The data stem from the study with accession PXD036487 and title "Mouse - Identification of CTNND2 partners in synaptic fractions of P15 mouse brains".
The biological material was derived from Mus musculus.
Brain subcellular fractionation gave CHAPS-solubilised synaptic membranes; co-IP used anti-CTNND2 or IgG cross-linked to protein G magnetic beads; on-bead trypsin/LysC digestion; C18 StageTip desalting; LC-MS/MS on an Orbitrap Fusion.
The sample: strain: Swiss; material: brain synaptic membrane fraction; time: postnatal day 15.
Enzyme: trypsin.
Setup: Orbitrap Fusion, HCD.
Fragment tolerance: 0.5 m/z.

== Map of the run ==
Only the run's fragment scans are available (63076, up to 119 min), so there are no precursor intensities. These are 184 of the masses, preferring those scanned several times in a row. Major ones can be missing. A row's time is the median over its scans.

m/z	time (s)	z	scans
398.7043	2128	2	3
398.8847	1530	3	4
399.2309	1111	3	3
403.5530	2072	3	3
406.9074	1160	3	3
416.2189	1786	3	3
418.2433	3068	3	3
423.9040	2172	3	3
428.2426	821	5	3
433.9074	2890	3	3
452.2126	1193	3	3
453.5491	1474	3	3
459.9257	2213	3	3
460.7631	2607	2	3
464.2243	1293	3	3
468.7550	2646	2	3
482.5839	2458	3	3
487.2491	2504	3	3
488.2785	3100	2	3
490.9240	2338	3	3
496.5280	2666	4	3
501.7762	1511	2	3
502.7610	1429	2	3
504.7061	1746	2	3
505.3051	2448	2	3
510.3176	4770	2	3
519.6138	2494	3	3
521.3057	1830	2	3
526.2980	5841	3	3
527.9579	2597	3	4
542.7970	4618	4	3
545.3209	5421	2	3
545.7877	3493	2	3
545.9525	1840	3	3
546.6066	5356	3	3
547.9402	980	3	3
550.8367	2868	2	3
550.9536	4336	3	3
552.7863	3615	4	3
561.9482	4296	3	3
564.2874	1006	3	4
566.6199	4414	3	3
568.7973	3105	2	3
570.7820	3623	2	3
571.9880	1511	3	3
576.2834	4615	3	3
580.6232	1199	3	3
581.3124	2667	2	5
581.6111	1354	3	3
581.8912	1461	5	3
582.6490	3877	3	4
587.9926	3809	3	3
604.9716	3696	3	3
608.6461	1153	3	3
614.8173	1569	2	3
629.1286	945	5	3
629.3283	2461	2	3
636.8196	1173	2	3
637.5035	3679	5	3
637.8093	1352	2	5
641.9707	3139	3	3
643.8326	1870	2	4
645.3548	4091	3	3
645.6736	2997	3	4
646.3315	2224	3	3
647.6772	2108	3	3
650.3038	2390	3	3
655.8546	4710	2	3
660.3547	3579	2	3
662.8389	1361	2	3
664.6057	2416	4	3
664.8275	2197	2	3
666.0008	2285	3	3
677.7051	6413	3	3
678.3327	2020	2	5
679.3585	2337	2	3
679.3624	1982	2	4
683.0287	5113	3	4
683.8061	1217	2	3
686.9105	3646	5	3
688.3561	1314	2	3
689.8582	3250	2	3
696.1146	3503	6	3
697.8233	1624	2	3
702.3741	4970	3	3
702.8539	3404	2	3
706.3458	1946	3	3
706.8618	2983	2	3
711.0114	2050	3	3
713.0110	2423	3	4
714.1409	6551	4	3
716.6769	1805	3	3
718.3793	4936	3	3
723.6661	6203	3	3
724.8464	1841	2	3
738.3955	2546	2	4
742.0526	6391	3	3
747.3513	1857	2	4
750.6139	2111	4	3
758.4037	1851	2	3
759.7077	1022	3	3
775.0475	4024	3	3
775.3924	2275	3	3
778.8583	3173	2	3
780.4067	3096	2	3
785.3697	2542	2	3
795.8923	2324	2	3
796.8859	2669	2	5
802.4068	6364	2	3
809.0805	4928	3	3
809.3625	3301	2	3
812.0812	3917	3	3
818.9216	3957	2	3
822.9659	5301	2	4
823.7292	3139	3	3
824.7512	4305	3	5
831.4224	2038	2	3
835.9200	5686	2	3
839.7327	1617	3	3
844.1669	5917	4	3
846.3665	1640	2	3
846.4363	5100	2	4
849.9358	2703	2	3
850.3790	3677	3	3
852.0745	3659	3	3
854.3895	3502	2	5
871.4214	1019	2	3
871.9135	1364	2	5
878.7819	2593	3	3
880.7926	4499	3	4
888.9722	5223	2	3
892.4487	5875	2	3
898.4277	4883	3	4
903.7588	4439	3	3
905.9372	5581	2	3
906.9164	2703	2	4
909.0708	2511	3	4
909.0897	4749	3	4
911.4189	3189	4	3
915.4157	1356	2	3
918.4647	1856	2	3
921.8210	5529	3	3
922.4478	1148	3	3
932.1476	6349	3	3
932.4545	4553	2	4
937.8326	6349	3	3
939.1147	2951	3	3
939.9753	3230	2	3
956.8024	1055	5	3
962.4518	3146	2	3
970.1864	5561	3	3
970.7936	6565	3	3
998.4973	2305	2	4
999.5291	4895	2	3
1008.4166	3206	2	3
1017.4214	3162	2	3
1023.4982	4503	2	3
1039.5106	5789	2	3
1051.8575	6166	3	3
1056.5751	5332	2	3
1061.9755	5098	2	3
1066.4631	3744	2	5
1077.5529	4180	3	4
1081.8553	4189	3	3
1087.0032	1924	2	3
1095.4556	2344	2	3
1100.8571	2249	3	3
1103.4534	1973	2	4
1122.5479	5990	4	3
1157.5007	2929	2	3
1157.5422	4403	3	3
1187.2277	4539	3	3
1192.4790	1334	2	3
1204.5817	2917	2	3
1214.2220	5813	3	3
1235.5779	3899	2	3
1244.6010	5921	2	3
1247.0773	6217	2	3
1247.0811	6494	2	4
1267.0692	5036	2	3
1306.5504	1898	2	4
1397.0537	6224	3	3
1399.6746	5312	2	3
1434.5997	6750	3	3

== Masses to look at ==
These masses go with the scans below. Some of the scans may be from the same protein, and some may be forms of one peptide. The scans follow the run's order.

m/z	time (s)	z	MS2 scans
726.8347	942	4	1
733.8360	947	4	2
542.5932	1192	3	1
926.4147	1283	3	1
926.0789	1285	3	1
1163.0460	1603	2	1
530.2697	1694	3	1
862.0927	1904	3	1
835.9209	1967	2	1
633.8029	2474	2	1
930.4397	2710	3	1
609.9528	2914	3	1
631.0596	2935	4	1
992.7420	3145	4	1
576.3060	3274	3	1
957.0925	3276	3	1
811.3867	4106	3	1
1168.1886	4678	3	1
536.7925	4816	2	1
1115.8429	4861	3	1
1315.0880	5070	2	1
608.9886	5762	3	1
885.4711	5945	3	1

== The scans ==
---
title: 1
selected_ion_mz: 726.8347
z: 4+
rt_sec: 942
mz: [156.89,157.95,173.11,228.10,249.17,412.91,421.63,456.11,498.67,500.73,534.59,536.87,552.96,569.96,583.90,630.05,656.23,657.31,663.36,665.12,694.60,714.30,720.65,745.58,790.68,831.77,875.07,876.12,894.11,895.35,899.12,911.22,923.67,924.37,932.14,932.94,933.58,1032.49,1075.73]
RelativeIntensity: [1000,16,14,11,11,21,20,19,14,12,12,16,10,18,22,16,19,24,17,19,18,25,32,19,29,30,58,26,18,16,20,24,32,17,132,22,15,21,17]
Annotated peaks:
- 831.77: y17²⁺
- 875.07: y18²⁺ +S
- 583.90: y18³⁺
- 932.14: y19²⁺ +N
Candidate: QHSSESVSSINSATSHSSIGSGNDADSKK
Match confidence: probable
Other candidates: none
Source protein: Neuron navigator 3 (Nav3, Q80TN7)

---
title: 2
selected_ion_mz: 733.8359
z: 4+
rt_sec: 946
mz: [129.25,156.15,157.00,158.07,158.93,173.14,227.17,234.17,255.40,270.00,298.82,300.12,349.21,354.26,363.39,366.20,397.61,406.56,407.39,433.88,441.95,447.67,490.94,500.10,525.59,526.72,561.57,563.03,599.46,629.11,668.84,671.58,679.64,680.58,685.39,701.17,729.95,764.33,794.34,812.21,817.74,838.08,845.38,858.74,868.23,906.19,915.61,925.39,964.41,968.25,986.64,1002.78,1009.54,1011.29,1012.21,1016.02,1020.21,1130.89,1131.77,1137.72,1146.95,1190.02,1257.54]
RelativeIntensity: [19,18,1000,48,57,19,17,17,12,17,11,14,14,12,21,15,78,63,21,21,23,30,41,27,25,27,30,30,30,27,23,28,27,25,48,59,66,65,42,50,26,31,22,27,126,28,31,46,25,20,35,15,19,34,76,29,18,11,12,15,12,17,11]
Annotated peaks:
- 868.23: y18²⁺
- 968.25: y20²⁺ +SI
- 363.39: b6²⁺
- 812.21: b7 +S
Candidate: RQHSSESVSSINSATSHSSIGSGNDADSK
Match confidence: secure
Other candidates: none
Source protein: Neuron navigator 3 (Nav3, Q80TN7)

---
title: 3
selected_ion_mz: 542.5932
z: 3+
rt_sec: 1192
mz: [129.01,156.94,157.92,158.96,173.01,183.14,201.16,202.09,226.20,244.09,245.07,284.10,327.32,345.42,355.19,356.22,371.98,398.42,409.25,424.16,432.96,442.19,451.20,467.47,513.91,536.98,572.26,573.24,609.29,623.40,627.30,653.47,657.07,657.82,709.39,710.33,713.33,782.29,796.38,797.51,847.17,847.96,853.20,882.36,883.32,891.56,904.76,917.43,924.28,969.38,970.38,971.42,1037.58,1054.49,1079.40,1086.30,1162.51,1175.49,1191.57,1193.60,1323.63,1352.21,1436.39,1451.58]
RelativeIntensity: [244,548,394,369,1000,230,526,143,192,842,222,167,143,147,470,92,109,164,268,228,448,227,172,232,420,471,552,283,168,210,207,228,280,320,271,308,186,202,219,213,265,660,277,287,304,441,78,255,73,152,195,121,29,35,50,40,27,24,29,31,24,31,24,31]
Annotated peaks:
- 409.25: y3 +SFR
- 572.26: y4 +Y
- 709.39: y5 +H
- 355.19: y5²⁺
- 796.38: y6 +S
- 713.33: y11²⁺
- 201.16: b2 +SL
- 917.43: b8
- 1054.49: b9 +H
- 609.29: b10²⁺ +Y
- 1451.58: b12 +SF
- 183.14: b2-H2O
- 1037.58: b9-NH3
- 173.01: a2
- 536.98: precursor-H2O³⁺
Candidate: SLDRETQSHYSFR
Match confidence: secure
Other candidates: none
Source protein: Protocadherin-19 (Pcdh19, Q80TF3)

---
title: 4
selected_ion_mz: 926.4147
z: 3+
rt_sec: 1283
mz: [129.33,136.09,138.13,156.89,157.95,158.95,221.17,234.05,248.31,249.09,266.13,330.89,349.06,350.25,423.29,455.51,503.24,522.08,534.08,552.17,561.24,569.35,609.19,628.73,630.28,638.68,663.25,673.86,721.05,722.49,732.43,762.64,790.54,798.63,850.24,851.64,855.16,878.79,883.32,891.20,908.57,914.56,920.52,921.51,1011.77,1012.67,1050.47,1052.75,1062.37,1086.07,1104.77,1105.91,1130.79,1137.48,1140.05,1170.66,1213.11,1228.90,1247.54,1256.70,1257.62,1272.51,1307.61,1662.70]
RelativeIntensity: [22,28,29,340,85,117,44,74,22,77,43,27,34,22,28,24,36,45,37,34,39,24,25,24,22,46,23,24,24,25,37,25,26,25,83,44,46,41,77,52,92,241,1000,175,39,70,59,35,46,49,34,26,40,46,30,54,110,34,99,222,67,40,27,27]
Annotated peaks:
- 234.05: y2 +SK
- 349.06: y3 +D
- 850.24: y9
- 1050.47: y11 +SI
- 1137.48: y12 +S
- 1104.77: y23²⁺
- 266.13: b2 +QH
- 249.09: b2-NH3
- 552.17: b5-NH3
- 1247.54: y26-NH3²⁺ or y26-H2O²⁺
Candidate: QHSSESVSSINSATSHSSIGSGNDADSK with an M+1 precursor
Match confidence: probable
Other candidates: none
Source protein: Neuron navigator 3 (Nav3, Q80TN7)

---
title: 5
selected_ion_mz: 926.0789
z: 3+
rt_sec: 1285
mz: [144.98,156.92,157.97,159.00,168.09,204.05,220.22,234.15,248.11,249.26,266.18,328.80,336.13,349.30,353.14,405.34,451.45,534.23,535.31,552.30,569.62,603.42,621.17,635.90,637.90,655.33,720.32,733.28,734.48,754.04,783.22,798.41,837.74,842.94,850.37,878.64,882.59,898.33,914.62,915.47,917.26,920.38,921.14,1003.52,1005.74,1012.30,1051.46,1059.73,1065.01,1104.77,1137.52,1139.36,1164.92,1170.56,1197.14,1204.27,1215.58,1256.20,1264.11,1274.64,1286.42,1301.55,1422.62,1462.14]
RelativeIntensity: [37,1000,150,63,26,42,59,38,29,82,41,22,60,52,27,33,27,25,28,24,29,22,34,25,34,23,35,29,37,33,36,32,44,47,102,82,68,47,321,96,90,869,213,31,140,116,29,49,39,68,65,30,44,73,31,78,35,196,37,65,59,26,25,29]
Annotated peaks:
- 234.15: y2 +SK
- 349.30: y3 +D
- 535.31: y5 +DA
- 850.37: y9
- 1137.52: y12 +SSI
- 1274.64: y13 +H
- 637.90: y13²⁺
- 1104.77: y23²⁺
- 1256.20: y26²⁺ +SSE
- 266.18: b2 +QH
- 353.14: b3 +S
- 328.80: b6²⁺ +SES
- 248.11: b2-H2O
- 249.26: b2-NH3
- 336.13: b3-NH3
- 552.30: b5-NH3
- 920.38: precursor-H2O³⁺
Candidate: QHSSESVSSINSATSHSSIGSGNDADSK
Match confidence: probable
Other candidates: none
Source protein: Neuron navigator 3 (Nav3, Q80TN7)

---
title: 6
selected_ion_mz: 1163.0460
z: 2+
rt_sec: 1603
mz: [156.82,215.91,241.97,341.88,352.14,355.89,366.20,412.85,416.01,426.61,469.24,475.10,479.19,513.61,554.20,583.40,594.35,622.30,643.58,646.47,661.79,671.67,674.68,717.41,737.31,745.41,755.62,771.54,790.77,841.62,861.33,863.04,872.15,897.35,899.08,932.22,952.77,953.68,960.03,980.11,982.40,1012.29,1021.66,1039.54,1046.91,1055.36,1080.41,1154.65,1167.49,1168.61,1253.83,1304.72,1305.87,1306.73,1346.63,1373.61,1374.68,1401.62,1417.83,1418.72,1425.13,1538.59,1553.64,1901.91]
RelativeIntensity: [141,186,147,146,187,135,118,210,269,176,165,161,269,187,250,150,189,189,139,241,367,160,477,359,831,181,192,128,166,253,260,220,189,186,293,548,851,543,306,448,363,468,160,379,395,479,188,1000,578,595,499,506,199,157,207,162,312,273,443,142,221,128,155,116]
Annotated peaks:
- 737.31: y6
- 952.77: y8 +SQ
- 1080.41: y9 +Q
- 1167.49: y10 +S
- 1304.72: y11 +H
- 1417.83: y12 +L
- 475.10: b6
- 646.47: b9 +GGG
- 745.41: b10 +V
- 1021.66: b12 +YL
- 1373.61: b15 +HSQ
- 622.30: y5-H2O
- 717.41: a10
- 953.68: y8 isotope
- 1305.87: y11 isotope
- 1418.72: y12 isotope
Candidate: SGAASTGGGVYLHSQSQPSSQYR
Match confidence: secure
Other candidates: none
Source protein: FERM domain-containing protein 4A (Frmd4a, Q8BIE6)

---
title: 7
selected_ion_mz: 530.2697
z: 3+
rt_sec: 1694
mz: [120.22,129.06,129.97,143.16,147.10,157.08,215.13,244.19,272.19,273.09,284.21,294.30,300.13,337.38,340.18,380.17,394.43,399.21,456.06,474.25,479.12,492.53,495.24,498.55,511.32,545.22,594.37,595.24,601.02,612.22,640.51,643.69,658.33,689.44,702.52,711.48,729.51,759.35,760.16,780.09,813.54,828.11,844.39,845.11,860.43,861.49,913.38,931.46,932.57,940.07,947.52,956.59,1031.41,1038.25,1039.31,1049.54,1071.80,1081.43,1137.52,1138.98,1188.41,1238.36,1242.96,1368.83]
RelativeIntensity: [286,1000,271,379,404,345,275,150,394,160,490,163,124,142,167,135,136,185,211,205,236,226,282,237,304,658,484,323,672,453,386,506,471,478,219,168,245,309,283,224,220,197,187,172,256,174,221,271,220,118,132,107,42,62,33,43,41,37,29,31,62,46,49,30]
Annotated peaks:
- 147.10: y1 +K
- 284.21: y2 +H
- 399.21: y3 +D
- 612.22: y5 +NV
- 759.35: y6 +F
- 380.17: y6²⁺
- 860.43: y7 +T
- 931.46: y8 +A
- 474.25: b4
- 545.22: b5 +A
- 658.33: b6 +I
- 729.51: b7 +A
- 129.06: y1-H2O
- 861.49: y7 isotope
Candidate: KTEDAIATFNVDHK
Match confidence: secure
Other candidates: none
Source protein: Neuron navigator 3 (Nav3, Q80TN7)

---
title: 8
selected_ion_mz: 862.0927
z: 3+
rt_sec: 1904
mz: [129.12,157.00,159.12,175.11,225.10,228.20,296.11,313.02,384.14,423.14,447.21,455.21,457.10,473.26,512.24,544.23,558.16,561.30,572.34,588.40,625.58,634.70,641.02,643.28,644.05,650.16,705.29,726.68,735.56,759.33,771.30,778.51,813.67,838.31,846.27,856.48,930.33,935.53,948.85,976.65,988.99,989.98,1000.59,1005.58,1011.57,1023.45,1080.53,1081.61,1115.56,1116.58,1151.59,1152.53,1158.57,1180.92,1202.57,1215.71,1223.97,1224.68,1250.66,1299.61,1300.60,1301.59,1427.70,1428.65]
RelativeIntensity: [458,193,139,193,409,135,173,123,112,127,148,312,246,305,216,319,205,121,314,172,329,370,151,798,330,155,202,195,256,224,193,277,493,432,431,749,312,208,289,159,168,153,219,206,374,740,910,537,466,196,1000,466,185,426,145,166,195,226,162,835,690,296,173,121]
Annotated peaks:
- 175.11: y1 +R
- 561.30: y5
- 759.33: y7 +PT
- 846.27: y8 +S
- 1115.56: y11 +PAT
- 1202.57: y12 +S
- 1299.61: y13 +P
- 650.16: y13²⁺
- 1427.70: y14 +Q
- 778.51: y15²⁺ +K
- 1000.59: y19²⁺
- 1180.92: y23²⁺
- 1223.97: y24²⁺ +S
- 225.10: b2 +HS
- 296.11: b3 +A
- 643.28: b12²⁺
- 735.56: b14²⁺ +PS
- 447.21: y4-NH3
- 544.23: y5-NH3
- 705.29: y14-H2O²⁺
- 856.48: precursor-H2O³⁺
- 1116.58: y11 isotope
- 1300.60: y13 isotope
- 1428.65: y14 isotope
Candidate: HSATSTMLTVKQPSPATSPTPSSDR
Match confidence: secure
Other candidates: none
Source protein: Neuron navigator 3 (Nav3, Q80TN7)

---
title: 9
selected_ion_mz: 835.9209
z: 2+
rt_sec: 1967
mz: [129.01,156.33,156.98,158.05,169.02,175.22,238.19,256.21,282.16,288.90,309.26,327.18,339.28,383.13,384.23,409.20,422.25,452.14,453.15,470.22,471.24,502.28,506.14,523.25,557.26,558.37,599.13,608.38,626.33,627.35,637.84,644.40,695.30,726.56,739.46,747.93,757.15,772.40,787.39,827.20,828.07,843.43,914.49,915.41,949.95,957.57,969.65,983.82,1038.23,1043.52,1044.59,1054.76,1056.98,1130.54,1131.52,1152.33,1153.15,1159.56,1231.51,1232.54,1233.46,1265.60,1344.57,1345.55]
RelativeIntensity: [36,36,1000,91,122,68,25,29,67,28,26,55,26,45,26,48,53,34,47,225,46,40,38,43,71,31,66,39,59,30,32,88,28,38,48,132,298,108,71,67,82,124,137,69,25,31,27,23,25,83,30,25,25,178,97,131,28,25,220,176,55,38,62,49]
Annotated peaks:
- 175.22: y1 +R
- 470.22: y4 +PPT
- 557.26: y5 +S
- 644.40: y6 +S
- 772.40: y7 +Q
- 843.43: y8 +A
- 914.49: y9 +A
- 1043.52: y10 +E
- 1130.54: y11 +S
- 1231.51: y12 +T
- 1344.57: y13 +L
- 256.21: b3 +GTP
- 327.18: b4 +A
- 156.98: y1-H2O
- 453.15: y4-NH3
- 626.33: y6-H2O
- 747.93: y15-H2O²⁺
- 238.19: b3-H2O
- 309.26: b4-H2O
- 523.25: b6-H2O
- 739.46: b8-H2O
- 757.15: y15²⁺ or b8
- 471.24: y4 isotope
- 558.37: y5 isotope
- 915.41: y9 isotope
- 1044.59: y10 isotope
- 1131.52: y11 isotope
- 1232.54: y12 isotope
- 1345.55: y13 isotope
Candidate: GTPALTSEAAQSSPPTR
Match confidence: secure
Other candidates: none
Source protein: Ras-associating and dilute domain-containing protein (Radil, Q69Z89)

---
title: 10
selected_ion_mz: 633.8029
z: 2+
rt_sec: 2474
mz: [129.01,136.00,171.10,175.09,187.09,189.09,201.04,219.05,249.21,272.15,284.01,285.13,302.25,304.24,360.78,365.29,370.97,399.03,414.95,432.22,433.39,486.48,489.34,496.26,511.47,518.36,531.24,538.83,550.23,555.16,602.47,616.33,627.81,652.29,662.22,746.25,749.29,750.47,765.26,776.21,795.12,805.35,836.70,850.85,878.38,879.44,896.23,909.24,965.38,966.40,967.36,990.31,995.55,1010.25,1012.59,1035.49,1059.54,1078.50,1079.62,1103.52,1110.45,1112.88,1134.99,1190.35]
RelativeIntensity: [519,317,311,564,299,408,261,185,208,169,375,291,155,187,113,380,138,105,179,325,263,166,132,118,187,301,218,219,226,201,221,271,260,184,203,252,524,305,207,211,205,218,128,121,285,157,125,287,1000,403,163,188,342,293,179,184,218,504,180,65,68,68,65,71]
Annotated peaks:
- 175.09: y1 +R
- 531.24: y4 +QLD
- 662.22: y5 +M
- 749.29: y6 +S
- 878.38: y7 +E
- 965.38: y8 +S
- 1078.50: y9 +L
- 189.09: b2 +ST
- 302.25: b3 +L
- 518.36: b5 +SE
- 272.15: y2-H2O
- 171.10: b2-H2O
- 750.47: y6 isotope
- 879.44: y7 isotope
- 966.40: y8 isotope
- 1079.62: y9 isotope
Candidate: STLSESMQLDR
Match confidence: secure
Other candidates: none
Source protein: Neuron navigator 3 (Nav3, Q80TN7)

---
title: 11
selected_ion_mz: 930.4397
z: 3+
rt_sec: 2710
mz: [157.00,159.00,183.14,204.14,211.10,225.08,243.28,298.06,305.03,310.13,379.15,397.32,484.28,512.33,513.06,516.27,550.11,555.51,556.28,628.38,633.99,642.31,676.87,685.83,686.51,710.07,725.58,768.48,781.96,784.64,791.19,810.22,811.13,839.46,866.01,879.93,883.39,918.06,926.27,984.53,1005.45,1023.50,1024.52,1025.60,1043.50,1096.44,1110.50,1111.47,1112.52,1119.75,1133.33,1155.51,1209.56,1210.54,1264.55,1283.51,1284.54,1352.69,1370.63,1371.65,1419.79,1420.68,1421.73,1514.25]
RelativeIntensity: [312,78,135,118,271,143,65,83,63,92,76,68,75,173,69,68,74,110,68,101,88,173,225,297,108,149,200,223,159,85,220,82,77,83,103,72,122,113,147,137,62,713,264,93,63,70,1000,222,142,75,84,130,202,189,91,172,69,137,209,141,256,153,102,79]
Annotated peaks:
- 204.14: y2 +GK
- 839.46: y9
- 1023.50: y11 +PS
- 1110.50: y12 +S
- 1209.56: y13 +V
- 1419.79: y15 +PL
- 225.08: b2 +SH
- 157.00: b3²⁺ +S
- 883.39: b9
- 984.53: b10 +T
- 1155.51: b12 +GN
- 642.31: b13²⁺ +Q
- 1370.63: b14 +S
- 685.83: b14²⁺
- 791.19: b16²⁺ +PL
- 1005.45: y11-H2O
- 866.01: y18-H2O²⁺
- 676.87: b14-H2O²⁺
- 781.96: b16-H2O²⁺
- 512.33: y11²⁺ or b11-H2O²⁺
- 768.48: y8 or b8
- 1283.51: b13 or y27²⁺
- 1024.52: y11 isotope
- 1111.47: y12 isotope
- 1210.54: y13 isotope
- 1371.65: b14 isotope
- 1420.68: y15 isotope
Candidate: SHSTGGLQDTGNQSPLVSPSAMSSSATGK
Match confidence: secure
Other candidates: none
Source protein: Neuron navigator 3 (Nav3, Q80TN7)

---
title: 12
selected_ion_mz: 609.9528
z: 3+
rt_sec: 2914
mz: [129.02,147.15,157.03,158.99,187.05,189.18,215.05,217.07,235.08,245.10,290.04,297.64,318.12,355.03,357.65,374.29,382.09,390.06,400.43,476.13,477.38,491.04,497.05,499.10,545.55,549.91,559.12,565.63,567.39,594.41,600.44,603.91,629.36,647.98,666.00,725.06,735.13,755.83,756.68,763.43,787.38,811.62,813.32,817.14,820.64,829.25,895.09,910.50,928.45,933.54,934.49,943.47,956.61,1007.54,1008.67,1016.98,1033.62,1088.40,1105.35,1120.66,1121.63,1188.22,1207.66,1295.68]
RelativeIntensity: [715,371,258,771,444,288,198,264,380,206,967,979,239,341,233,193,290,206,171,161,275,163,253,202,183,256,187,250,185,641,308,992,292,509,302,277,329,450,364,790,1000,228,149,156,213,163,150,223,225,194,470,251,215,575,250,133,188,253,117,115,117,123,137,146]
Annotated peaks:
- 147.15: y1 +K
- 374.29: y3 +KV
- 763.43: y6 +PYE
- 1007.54: y8 +DE
- 1120.66: y9 +L
- 1207.66: y10 +S
- 647.98: y11²⁺ +S
- 755.83: y13²⁺ +SE
- 318.12: b2 +MW
- 129.02: y1-H2O
- 290.04: a2
- 158.99: imm(W)
- 1008.67: y8 isotope
Candidate: MWSESSLDEPYEKVK
Match confidence: secure
Other candidates: none
Source protein: FERM domain-containing protein 4A (Frmd4a, Q8BIE6)

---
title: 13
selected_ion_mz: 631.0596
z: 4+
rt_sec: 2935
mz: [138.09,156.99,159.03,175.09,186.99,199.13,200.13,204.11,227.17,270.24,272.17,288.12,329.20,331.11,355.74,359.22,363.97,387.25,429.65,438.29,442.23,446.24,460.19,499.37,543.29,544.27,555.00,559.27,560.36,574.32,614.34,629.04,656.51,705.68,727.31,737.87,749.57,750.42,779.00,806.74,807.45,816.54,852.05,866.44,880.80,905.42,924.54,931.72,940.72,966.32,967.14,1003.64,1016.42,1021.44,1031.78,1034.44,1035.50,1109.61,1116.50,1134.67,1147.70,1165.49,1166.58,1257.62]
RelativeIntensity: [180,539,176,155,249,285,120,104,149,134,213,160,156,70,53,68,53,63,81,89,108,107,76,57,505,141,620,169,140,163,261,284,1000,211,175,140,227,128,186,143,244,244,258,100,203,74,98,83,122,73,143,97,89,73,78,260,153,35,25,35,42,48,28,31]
Annotated peaks:
- 175.09: y1 +R
- 272.17: y2 +P
- 329.20: y3 +G
- 442.23: y4 +I
- 543.29: y5 +T
- 629.04: y12²⁺
- 807.45: y21³⁺
- 288.12: b2 +TW
- 940.72: b16²⁺
- 156.99: y1-H2O
- 1116.50: b20-H2O²⁺
- 159.03: imm(W)
Candidate: TWHHLNSFLETHSSSDVTIGPR
Match confidence: secure
Other candidates: none
Source protein: Neuron navigator 3 (Nav3, Q80TN7)

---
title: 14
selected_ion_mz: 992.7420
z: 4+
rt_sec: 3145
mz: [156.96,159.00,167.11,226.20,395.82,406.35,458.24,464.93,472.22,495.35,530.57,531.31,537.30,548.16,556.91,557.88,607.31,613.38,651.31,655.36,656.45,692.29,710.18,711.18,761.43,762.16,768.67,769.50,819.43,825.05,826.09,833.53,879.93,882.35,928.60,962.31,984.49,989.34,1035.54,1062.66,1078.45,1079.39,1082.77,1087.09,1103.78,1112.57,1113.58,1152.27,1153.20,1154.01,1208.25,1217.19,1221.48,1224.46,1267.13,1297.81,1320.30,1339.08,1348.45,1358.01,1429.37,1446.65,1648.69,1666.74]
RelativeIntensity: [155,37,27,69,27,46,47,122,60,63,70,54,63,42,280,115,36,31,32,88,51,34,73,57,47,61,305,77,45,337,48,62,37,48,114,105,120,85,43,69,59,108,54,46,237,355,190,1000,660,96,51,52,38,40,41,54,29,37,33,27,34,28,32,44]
Annotated peaks:
- 458.24: y3 +PWR
- 928.60: y8
- 464.93: y8²⁺
- 1112.57: y10 +PS
- 556.91: y10²⁺
- 613.38: y11²⁺ +I
- 825.05: y16²⁺
- 1103.78: y22²⁺
- 1152.27: y23²⁺ +P
- 768.67: y23³⁺
- 833.53: b17²⁺
- 156.96: y1-H2O
- 655.36: y5-H2O
- 159.00: imm(W)
- 1113.58: y10 isotope
Candidate: DSPKGPQPSSGINGNTQPPSTSGQPPASAIPSPSASKPWR
Match confidence: probable
Other candidates: none
Source protein: Neuron navigator 3 (Nav3, Q80TN7)

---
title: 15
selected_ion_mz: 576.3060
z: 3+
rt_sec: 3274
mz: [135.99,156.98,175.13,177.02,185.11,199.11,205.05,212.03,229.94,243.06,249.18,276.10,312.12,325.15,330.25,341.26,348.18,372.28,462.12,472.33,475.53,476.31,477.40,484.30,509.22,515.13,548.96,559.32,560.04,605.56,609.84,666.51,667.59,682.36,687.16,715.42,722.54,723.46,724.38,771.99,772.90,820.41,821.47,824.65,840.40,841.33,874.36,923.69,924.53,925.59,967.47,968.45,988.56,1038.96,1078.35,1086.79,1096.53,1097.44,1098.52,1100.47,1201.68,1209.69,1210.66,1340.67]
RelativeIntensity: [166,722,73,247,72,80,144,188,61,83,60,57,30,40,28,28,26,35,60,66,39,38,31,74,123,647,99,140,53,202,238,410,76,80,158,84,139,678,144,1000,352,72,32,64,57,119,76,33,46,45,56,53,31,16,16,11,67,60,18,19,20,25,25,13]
Annotated peaks:
- 175.13: y1 +R
- 462.12: y3 +TW
- 874.36: y7
- 609.84: y10²⁺ +TSR
- 666.51: y11²⁺ +L
- 723.46: y12²⁺ +N
- 771.99: y13²⁺ +P
- 515.13: y13³⁺
- 185.11: b2 +AI
- 509.22: b5 +PNL
- 156.98: a2 or y1-H2O
Candidate: AIPNLTSRPSPMTWR
Match confidence: secure
Other candidates: none
Source protein: Neuron navigator 3 (Nav3, Q80TN7)

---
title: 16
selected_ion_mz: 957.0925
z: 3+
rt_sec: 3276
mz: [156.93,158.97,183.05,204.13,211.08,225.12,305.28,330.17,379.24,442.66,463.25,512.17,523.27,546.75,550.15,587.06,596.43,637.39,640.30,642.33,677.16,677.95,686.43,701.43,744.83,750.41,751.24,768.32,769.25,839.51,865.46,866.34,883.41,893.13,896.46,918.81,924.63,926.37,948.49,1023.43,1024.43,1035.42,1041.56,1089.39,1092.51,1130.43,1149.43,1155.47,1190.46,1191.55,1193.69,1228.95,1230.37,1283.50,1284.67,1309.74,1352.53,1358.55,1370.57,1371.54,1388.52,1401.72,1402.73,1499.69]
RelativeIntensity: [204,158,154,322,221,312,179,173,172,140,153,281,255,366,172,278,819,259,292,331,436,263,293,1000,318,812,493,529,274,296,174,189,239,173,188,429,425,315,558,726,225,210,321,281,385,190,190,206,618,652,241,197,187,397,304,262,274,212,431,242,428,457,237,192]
Relative to scan 11, this peptide measures about 79.96 Da heavier. Shared peaks include that scan's b2, b9, b12, b13²⁺, b14, y2, y9 and y11. Shifted by that mass: scan 11's y12 to 1190.46, y15 to 1499.69.
Annotated peaks:
- 204.13: y2 +GK
- 305.28: y3 +T
- 463.25: y5 +SA
- 550.15: y6 +S
- 637.39: y7 +S
- 839.51: y9 +AM
- 926.37: y10 +S
- 1023.43: y11 +P
- 1190.46: y12 +S(+79.97)
- 1499.69: y15 +PLV
- 750.41: y15²⁺
- 1228.95: y25²⁺
- 225.12: b2 +SH
- 640.30: b7
- 883.41: b9 +QD
- 442.66: b9²⁺
- 1041.56: b11 +TG
- 1155.47: b12 +N
- 1283.50: b13 +Q
- 642.33: b13²⁺
- 1370.57: b14 +S
- 1092.51: y12-H3PO4
- 546.75: y12-H3PO4²⁺
- 1191.55: y13-H3PO4
- 596.43: y13-H3PO4²⁺
- 1401.72: y15-H3PO4
- 744.83: y16-H3PO4²⁺
- 866.34: b9-NH3
- 1352.53: b14-H2O
- 512.17: y11²⁺ or b11-H2O²⁺
- 768.32: y8 or b8
- 924.63: precursor-H3PO4³⁺
- 1284.67: b13 isotope
- 1371.54: b14 isotope
- 1402.73: y15-H3PO4 isotope
Candidate: SHSTGGLQDTGNQSPLVS(+79.97)PSAMSSSATGK
Match confidence: probable
Other candidates: none
Source protein: Neuron navigator 3 (Nav3, Q80TN7)

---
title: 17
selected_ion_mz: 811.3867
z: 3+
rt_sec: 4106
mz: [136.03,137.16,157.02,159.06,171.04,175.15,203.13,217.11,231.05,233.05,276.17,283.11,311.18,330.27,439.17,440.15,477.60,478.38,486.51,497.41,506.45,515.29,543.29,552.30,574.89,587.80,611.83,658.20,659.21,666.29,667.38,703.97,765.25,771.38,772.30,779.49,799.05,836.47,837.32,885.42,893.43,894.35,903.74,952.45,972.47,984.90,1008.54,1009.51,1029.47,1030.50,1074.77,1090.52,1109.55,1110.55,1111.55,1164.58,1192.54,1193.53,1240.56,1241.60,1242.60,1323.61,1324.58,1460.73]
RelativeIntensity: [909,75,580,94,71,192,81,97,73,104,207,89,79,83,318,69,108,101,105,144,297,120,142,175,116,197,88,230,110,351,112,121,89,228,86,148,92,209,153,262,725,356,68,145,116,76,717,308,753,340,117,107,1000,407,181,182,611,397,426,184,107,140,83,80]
Annotated peaks:
- 175.15: y1 +R
- 276.17: y2 +T
- 439.17: y3 +Y
- 552.30: y4 +L
- 666.29: y5 +N
- 779.49: y6 +L
- 836.47: y7 +G
- 893.43: y8 +G
- 1008.54: y9 +D
- 1109.55: y10 +T
- 1240.56: y11 +M
- 1460.73: y13 +GY
- 543.29: b5
- 658.20: b6 +D
- 771.38: b7 +I
- 885.42: b8 +N
- 972.47: b9 +S
- 1029.47: b10 +G
- 1192.54: b11 +Y
- 1323.61: b12 +M
- 799.05: b15²⁺ +TDG
- 157.02: y1-H2O
- 611.83: y11-H2O²⁺
- 587.80: b11-H2O²⁺
- 703.97: b13-H2O²⁺
- 515.29: b10²⁺ or a5
- 136.03: imm(Y)
- 440.15: y3 isotope
- 659.21: b6 isotope
- 667.38: y5 isotope
- 772.30: b7 isotope
- 894.35: y8 isotope
- 1009.51: y9 isotope
- 1030.50: b10 isotope
- 1110.55: y10 isotope
- 1193.53: b11 isotope
- 1241.60: y11 isotope
- 1324.58: b12 isotope
Candidate: SLRADDINSGYMTDGGLNLYTR
Match confidence: secure
Other candidates: none
Source protein: Neuron navigator 3 (Nav3, Q80TN7)

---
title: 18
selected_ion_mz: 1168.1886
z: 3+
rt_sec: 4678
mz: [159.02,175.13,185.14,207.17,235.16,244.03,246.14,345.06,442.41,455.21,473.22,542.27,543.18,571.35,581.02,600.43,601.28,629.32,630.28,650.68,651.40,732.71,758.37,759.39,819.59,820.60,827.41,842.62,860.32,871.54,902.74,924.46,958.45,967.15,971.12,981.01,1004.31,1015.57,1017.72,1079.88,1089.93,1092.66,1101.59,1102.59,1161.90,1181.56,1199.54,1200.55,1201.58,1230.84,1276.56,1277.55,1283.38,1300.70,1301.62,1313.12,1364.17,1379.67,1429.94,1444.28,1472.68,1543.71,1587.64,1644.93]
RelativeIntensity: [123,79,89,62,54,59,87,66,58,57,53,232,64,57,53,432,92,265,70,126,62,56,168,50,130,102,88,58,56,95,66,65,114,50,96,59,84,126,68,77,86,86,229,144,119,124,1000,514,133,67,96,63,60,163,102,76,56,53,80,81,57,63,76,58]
Annotated peaks:
- 175.13: y1 +R
- 246.14: y2 +A
- 542.27: y5 +PAQ
- 629.32: y6 +S
- 758.37: y7 +E
- 871.54: y8 +L
- 1015.57: y10 +GS
- 1102.59: y11 +S
- 1199.54: y12 +P
- 600.43: y12²⁺
- 1300.70: y13 +T
- 1543.71: y15 +NE
- 1313.12: y24²⁺
- 1089.93: y30³⁺
- 235.16: b2 +SF
- 1276.56: b11
- 1472.68: b13 +PV
- 1587.64: b14 +D
- 1101.59: b19²⁺
- 1181.56: y12-H2O
- 860.32: b8-NH3
- 971.12: b17-H2O²⁺
- 1092.66: b19-H2O²⁺
- 207.17: a2
- 1161.90: precursor-H2O³⁺
- 159.02: imm(W)
- 543.18: y5 isotope
- 630.28: y6 isotope
- 759.39: y7 isotope
- 1277.55: b11 isotope
- 1301.62: y13 isotope
Candidate: SFADENNVFHDPVDGWQNETPSGSLESPAQAR with an M+1 precursor
Match confidence: probable
Other candidates: none
Source protein: 480-kDa ankyrinG (Ank3, W6PPR4)

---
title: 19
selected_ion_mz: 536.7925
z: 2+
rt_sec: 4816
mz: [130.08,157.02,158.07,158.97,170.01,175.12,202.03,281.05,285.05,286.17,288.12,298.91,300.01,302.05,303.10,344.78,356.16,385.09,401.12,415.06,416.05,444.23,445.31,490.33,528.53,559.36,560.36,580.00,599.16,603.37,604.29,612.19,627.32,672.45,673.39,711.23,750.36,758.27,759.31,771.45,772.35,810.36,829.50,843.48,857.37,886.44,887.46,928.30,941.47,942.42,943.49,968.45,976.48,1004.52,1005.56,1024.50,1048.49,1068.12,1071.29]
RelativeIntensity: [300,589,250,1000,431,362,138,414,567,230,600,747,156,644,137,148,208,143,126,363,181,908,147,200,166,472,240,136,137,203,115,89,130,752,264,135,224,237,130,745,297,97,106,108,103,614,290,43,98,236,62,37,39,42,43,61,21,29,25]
Annotated peaks:
- 175.12: y1 +R
- 288.12: y2 +I
- 444.23: y4 +GV
- 559.36: y5 +D
- 672.45: y6 +L
- 771.45: y7 +V
- 886.44: y8 +D
- 302.05: b2 +WD
- 401.12: b3 +V
- 157.02: y1-H2O
- 445.31: y4 isotope
- 673.39: y6 isotope
- 772.35: y7 isotope
- 887.46: y8 isotope
Candidate: WDVLDGVIR
Match confidence: secure
Other candidates: none
Source protein: Neuron navigator 3 (Nav3, Q80TN7)

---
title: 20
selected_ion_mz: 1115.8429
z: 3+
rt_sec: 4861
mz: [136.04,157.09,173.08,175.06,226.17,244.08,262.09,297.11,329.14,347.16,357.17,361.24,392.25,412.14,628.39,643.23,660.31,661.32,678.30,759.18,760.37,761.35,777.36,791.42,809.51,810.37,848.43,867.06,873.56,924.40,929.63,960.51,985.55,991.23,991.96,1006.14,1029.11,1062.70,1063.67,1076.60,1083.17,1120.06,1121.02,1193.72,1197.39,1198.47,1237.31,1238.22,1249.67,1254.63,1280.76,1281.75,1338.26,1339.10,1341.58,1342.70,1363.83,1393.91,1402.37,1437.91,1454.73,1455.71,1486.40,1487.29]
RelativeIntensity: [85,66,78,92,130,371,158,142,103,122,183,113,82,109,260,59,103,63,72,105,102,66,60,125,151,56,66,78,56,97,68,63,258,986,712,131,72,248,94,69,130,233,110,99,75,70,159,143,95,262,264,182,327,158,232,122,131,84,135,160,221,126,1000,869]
Annotated peaks:
- 809.51: y15²⁺
- 867.06: y16²⁺ +D
- 924.40: y17²⁺ +D
- 1006.14: y18²⁺ +Y
- 1062.70: y19²⁺ +L
- 1120.06: y20²⁺ +D
- 1193.72: y21²⁺ +F
- 1237.31: y22²⁺ +S
- 1280.76: y23²⁺ +S
- 1338.26: y24²⁺ +D
- 1402.37: y25²⁺ +Q
- 1437.91: y26²⁺ +A
- 1486.40: y27²⁺ +P
- 991.23: y27³⁺
- 1029.11: y28³⁺ +I
- 262.09: b3 +SSS
- 873.56: b9
- 960.51: b10 +S
- 244.08: b3-H2O
- 357.17: b4-H2O
- 347.16: a4
- 175.06: y1 or b2
- 136.04: imm(Y)
Candidate: SSSIPAQDSSFDLYDDAQLCGSATSLEERPR
Match confidence: secure
Other candidates: none
Source protein: Neuron navigator 3 (Nav3, Q80TN7)

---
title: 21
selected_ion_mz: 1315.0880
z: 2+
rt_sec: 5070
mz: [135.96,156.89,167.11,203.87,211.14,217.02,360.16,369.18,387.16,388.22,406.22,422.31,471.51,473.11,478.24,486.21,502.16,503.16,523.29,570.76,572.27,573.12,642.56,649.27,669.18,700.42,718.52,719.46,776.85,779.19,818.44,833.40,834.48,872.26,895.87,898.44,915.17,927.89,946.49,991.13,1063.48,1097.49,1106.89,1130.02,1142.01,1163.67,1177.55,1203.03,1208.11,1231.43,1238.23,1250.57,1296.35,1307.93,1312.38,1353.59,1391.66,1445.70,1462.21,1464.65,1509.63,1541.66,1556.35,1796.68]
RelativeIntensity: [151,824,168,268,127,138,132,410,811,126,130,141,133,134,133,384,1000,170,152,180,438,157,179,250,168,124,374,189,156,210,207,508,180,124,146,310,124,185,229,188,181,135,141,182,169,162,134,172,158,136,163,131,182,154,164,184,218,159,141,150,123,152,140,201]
Annotated peaks:
- 217.02: y2 +TP
- 502.16: y5 +PGM
- 649.27: y6 +F
- 833.40: y8 +PS
- 946.49: y9 +I
- 473.11: b5
- 572.27: b6 +V
- 669.18: b7 +P
- 898.44: b17²⁺
- 387.16: y4-H2O
- 369.18: b4-NH3
- 135.96: imm(Y)
- 388.22: y4-H2O isotope
- 503.16: y5 isotope
- 573.12: b6 isotope
- 834.48: y8 isotope
Candidate: RGDGSVPEYGGSNYENIPSFPGMTP with an M+1 precursor
Match confidence: probable
Other candidates: none
Source protein: Isoform 3 of Membrane-associated guanylate kinase, WW and PDZ domain-containing protein 1 (Magi1, Q6RHR9-3) (or a close relative)

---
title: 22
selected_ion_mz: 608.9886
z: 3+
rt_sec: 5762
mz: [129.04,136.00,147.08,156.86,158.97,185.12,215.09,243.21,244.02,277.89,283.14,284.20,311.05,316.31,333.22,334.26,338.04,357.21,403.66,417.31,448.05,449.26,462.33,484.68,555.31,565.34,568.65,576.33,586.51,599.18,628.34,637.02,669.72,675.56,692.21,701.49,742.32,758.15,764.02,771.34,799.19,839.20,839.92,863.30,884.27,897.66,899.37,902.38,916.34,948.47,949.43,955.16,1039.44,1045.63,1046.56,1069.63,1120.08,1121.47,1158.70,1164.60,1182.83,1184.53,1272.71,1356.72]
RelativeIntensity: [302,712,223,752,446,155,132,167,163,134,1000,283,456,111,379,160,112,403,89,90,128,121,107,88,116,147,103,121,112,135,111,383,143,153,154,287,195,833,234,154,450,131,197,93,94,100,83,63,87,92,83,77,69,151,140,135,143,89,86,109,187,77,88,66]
Annotated peaks:
- 147.08: y1 +K
- 333.22: y2 +W
- 448.05: y3 +D
- 576.33: y4 +K
- 675.56: y5 +V
- 916.34: y7 +QI
- 1045.63: y8 +E
- 1158.70: y9 +L
- 1272.71: y10 +N
- 637.02: y10²⁺
- 701.49: y11²⁺ +E
- 758.15: y12²⁺ +L
- 311.05: b2 +FY
- 129.04: y1-H2O
- 771.34: y6-NH3
- 283.14: a2
- 839.92: b13²⁺ or y13²⁺
- 136.00: imm(Y)
- 158.97: imm(W)
Candidate: FYLENLEQIVKDWK
Match confidence: secure
Other candidates: none
Source protein: Nucleolar complex protein 3 homolog (Noc3l, Q8VI84)

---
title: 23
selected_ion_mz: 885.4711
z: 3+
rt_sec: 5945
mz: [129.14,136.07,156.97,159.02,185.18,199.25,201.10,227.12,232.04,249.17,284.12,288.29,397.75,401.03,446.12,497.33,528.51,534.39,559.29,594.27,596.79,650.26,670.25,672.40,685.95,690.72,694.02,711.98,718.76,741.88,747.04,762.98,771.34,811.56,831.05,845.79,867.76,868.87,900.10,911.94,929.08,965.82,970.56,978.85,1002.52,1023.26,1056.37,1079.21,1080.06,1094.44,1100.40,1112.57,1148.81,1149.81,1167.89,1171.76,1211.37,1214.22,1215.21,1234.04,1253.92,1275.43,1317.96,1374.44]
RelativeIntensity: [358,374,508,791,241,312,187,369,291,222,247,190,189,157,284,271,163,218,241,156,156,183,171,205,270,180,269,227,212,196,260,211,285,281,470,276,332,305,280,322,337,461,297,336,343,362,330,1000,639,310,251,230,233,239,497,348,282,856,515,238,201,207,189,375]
Annotated peaks:
- 232.04: y2 +GR
- 446.12: y4 +VD
- 559.29: y5 +L
- 672.40: y6 +I
- 1094.44: y10
- 694.02: y12²⁺ +YE
- 1079.21: y18²⁺
- 1214.22: y21²⁺ +GNV
- 227.12: b2 +LL
- 284.12: b3 +G
- 497.33: b5 +NV
- 594.27: b6 +P
- 156.97: y1-H2O
- 771.34: b13-H2O²⁺
- 199.25: a2
- 136.07: imm(Y)
Candidate: LLGNVPFRLQEYESFSTILVDGR with an M+1 precursor
Match confidence: secure
Other candidates: none
Source protein: Protocadherin-19 (Pcdh19, Q80TF3)

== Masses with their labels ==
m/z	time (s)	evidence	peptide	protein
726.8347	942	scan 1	QHSSESVSSINSATSHSSIGSGNDADSKK	Nav3
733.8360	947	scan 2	RQHSSESVSSINSATSHSSIGSGNDADSK	Nav3
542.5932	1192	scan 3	SLDRETQSHYSFR	Pcdh19
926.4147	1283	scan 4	QHSSESVSSINSATSHSSIGSGNDADSK with an M+1 precursor	Nav3
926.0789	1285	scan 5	QHSSESVSSINSATSHSSIGSGNDADSK	Nav3
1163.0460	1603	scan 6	SGAASTGGGVYLHSQSQPSSQYR	Frmd4a
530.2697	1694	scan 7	KTEDAIATFNVDHK	Nav3
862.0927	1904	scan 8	HSATSTMLTVKQPSPATSPTPSSDR	Nav3
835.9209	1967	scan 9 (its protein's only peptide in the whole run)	GTPALTSEAAQSSPPTR	Radil (rests on one peptide)
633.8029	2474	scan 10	STLSESMQLDR	Nav3
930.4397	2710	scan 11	SHSTGGLQDTGNQSPLVSPSAMSSSATGK	Nav3
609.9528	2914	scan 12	MWSESSLDEPYEKVK	Frmd4a
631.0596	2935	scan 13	TWHHLNSFLETHSSSDVTIGPR	Nav3
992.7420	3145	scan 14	DSPKGPQPSSGINGNTQPPSTSGQPPASAIPSPSASKPWR	Nav3
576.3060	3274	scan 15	AIPNLTSRPSPMTWR	Nav3
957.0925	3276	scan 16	SHSTGGLQDTGNQSPLVS(+79.97)PSAMSSSATGK	Nav3
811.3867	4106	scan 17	SLRADDINSGYMTDGGLNLYTR	Nav3
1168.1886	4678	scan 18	SFADENNVFHDPVDGWQNETPSGSLESPAQAR with an M+1 precursor	Ank3
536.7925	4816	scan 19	WDVLDGVIR	Nav3
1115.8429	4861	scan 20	SSSIPAQDSSFDLYDDAQLCGSATSLEERPR	Nav3
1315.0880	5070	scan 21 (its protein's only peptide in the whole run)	RGDGSVPEYGGSNYENIPSFPGMTP with an M+1 precursor	Magi1 (or a close relative) (rests on one peptide)
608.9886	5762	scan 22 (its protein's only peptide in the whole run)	FYLENLEQIVKDWK	Noc3l (rests on one peptide)
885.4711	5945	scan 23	LLGNVPFRLQEYESFSTILVDGR with an M+1 precursor	Pcdh19

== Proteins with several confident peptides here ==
- Scans 1, 2, 4, 5, 7, 8, 10, 11, 13, 14, 15, 16, 17, 19 and 20: 13 peptides of Neuron navigator 3 (Nav3, Q80TN7). These scans cover residues 294-333, 341-365, 730-744, 831-852, 1411-1421, 1449-1477, 1502-1532, 1669-1698, 1924-1932, 2055-2068 and 2194-2215 of its 2359 residues.
- Scans 3 and 23: 2 peptides of Protocadherin-19 (Pcdh19, Q80TF3). These scans cover residues 195-207 and 388-410 of its 1145 residues.
- Scans 6 and 12: 2 peptides of FERM domain-containing protein 4A (Frmd4a, Q8BIE6). These scans cover residues 596-610 and 793-815 of its 1020 residues.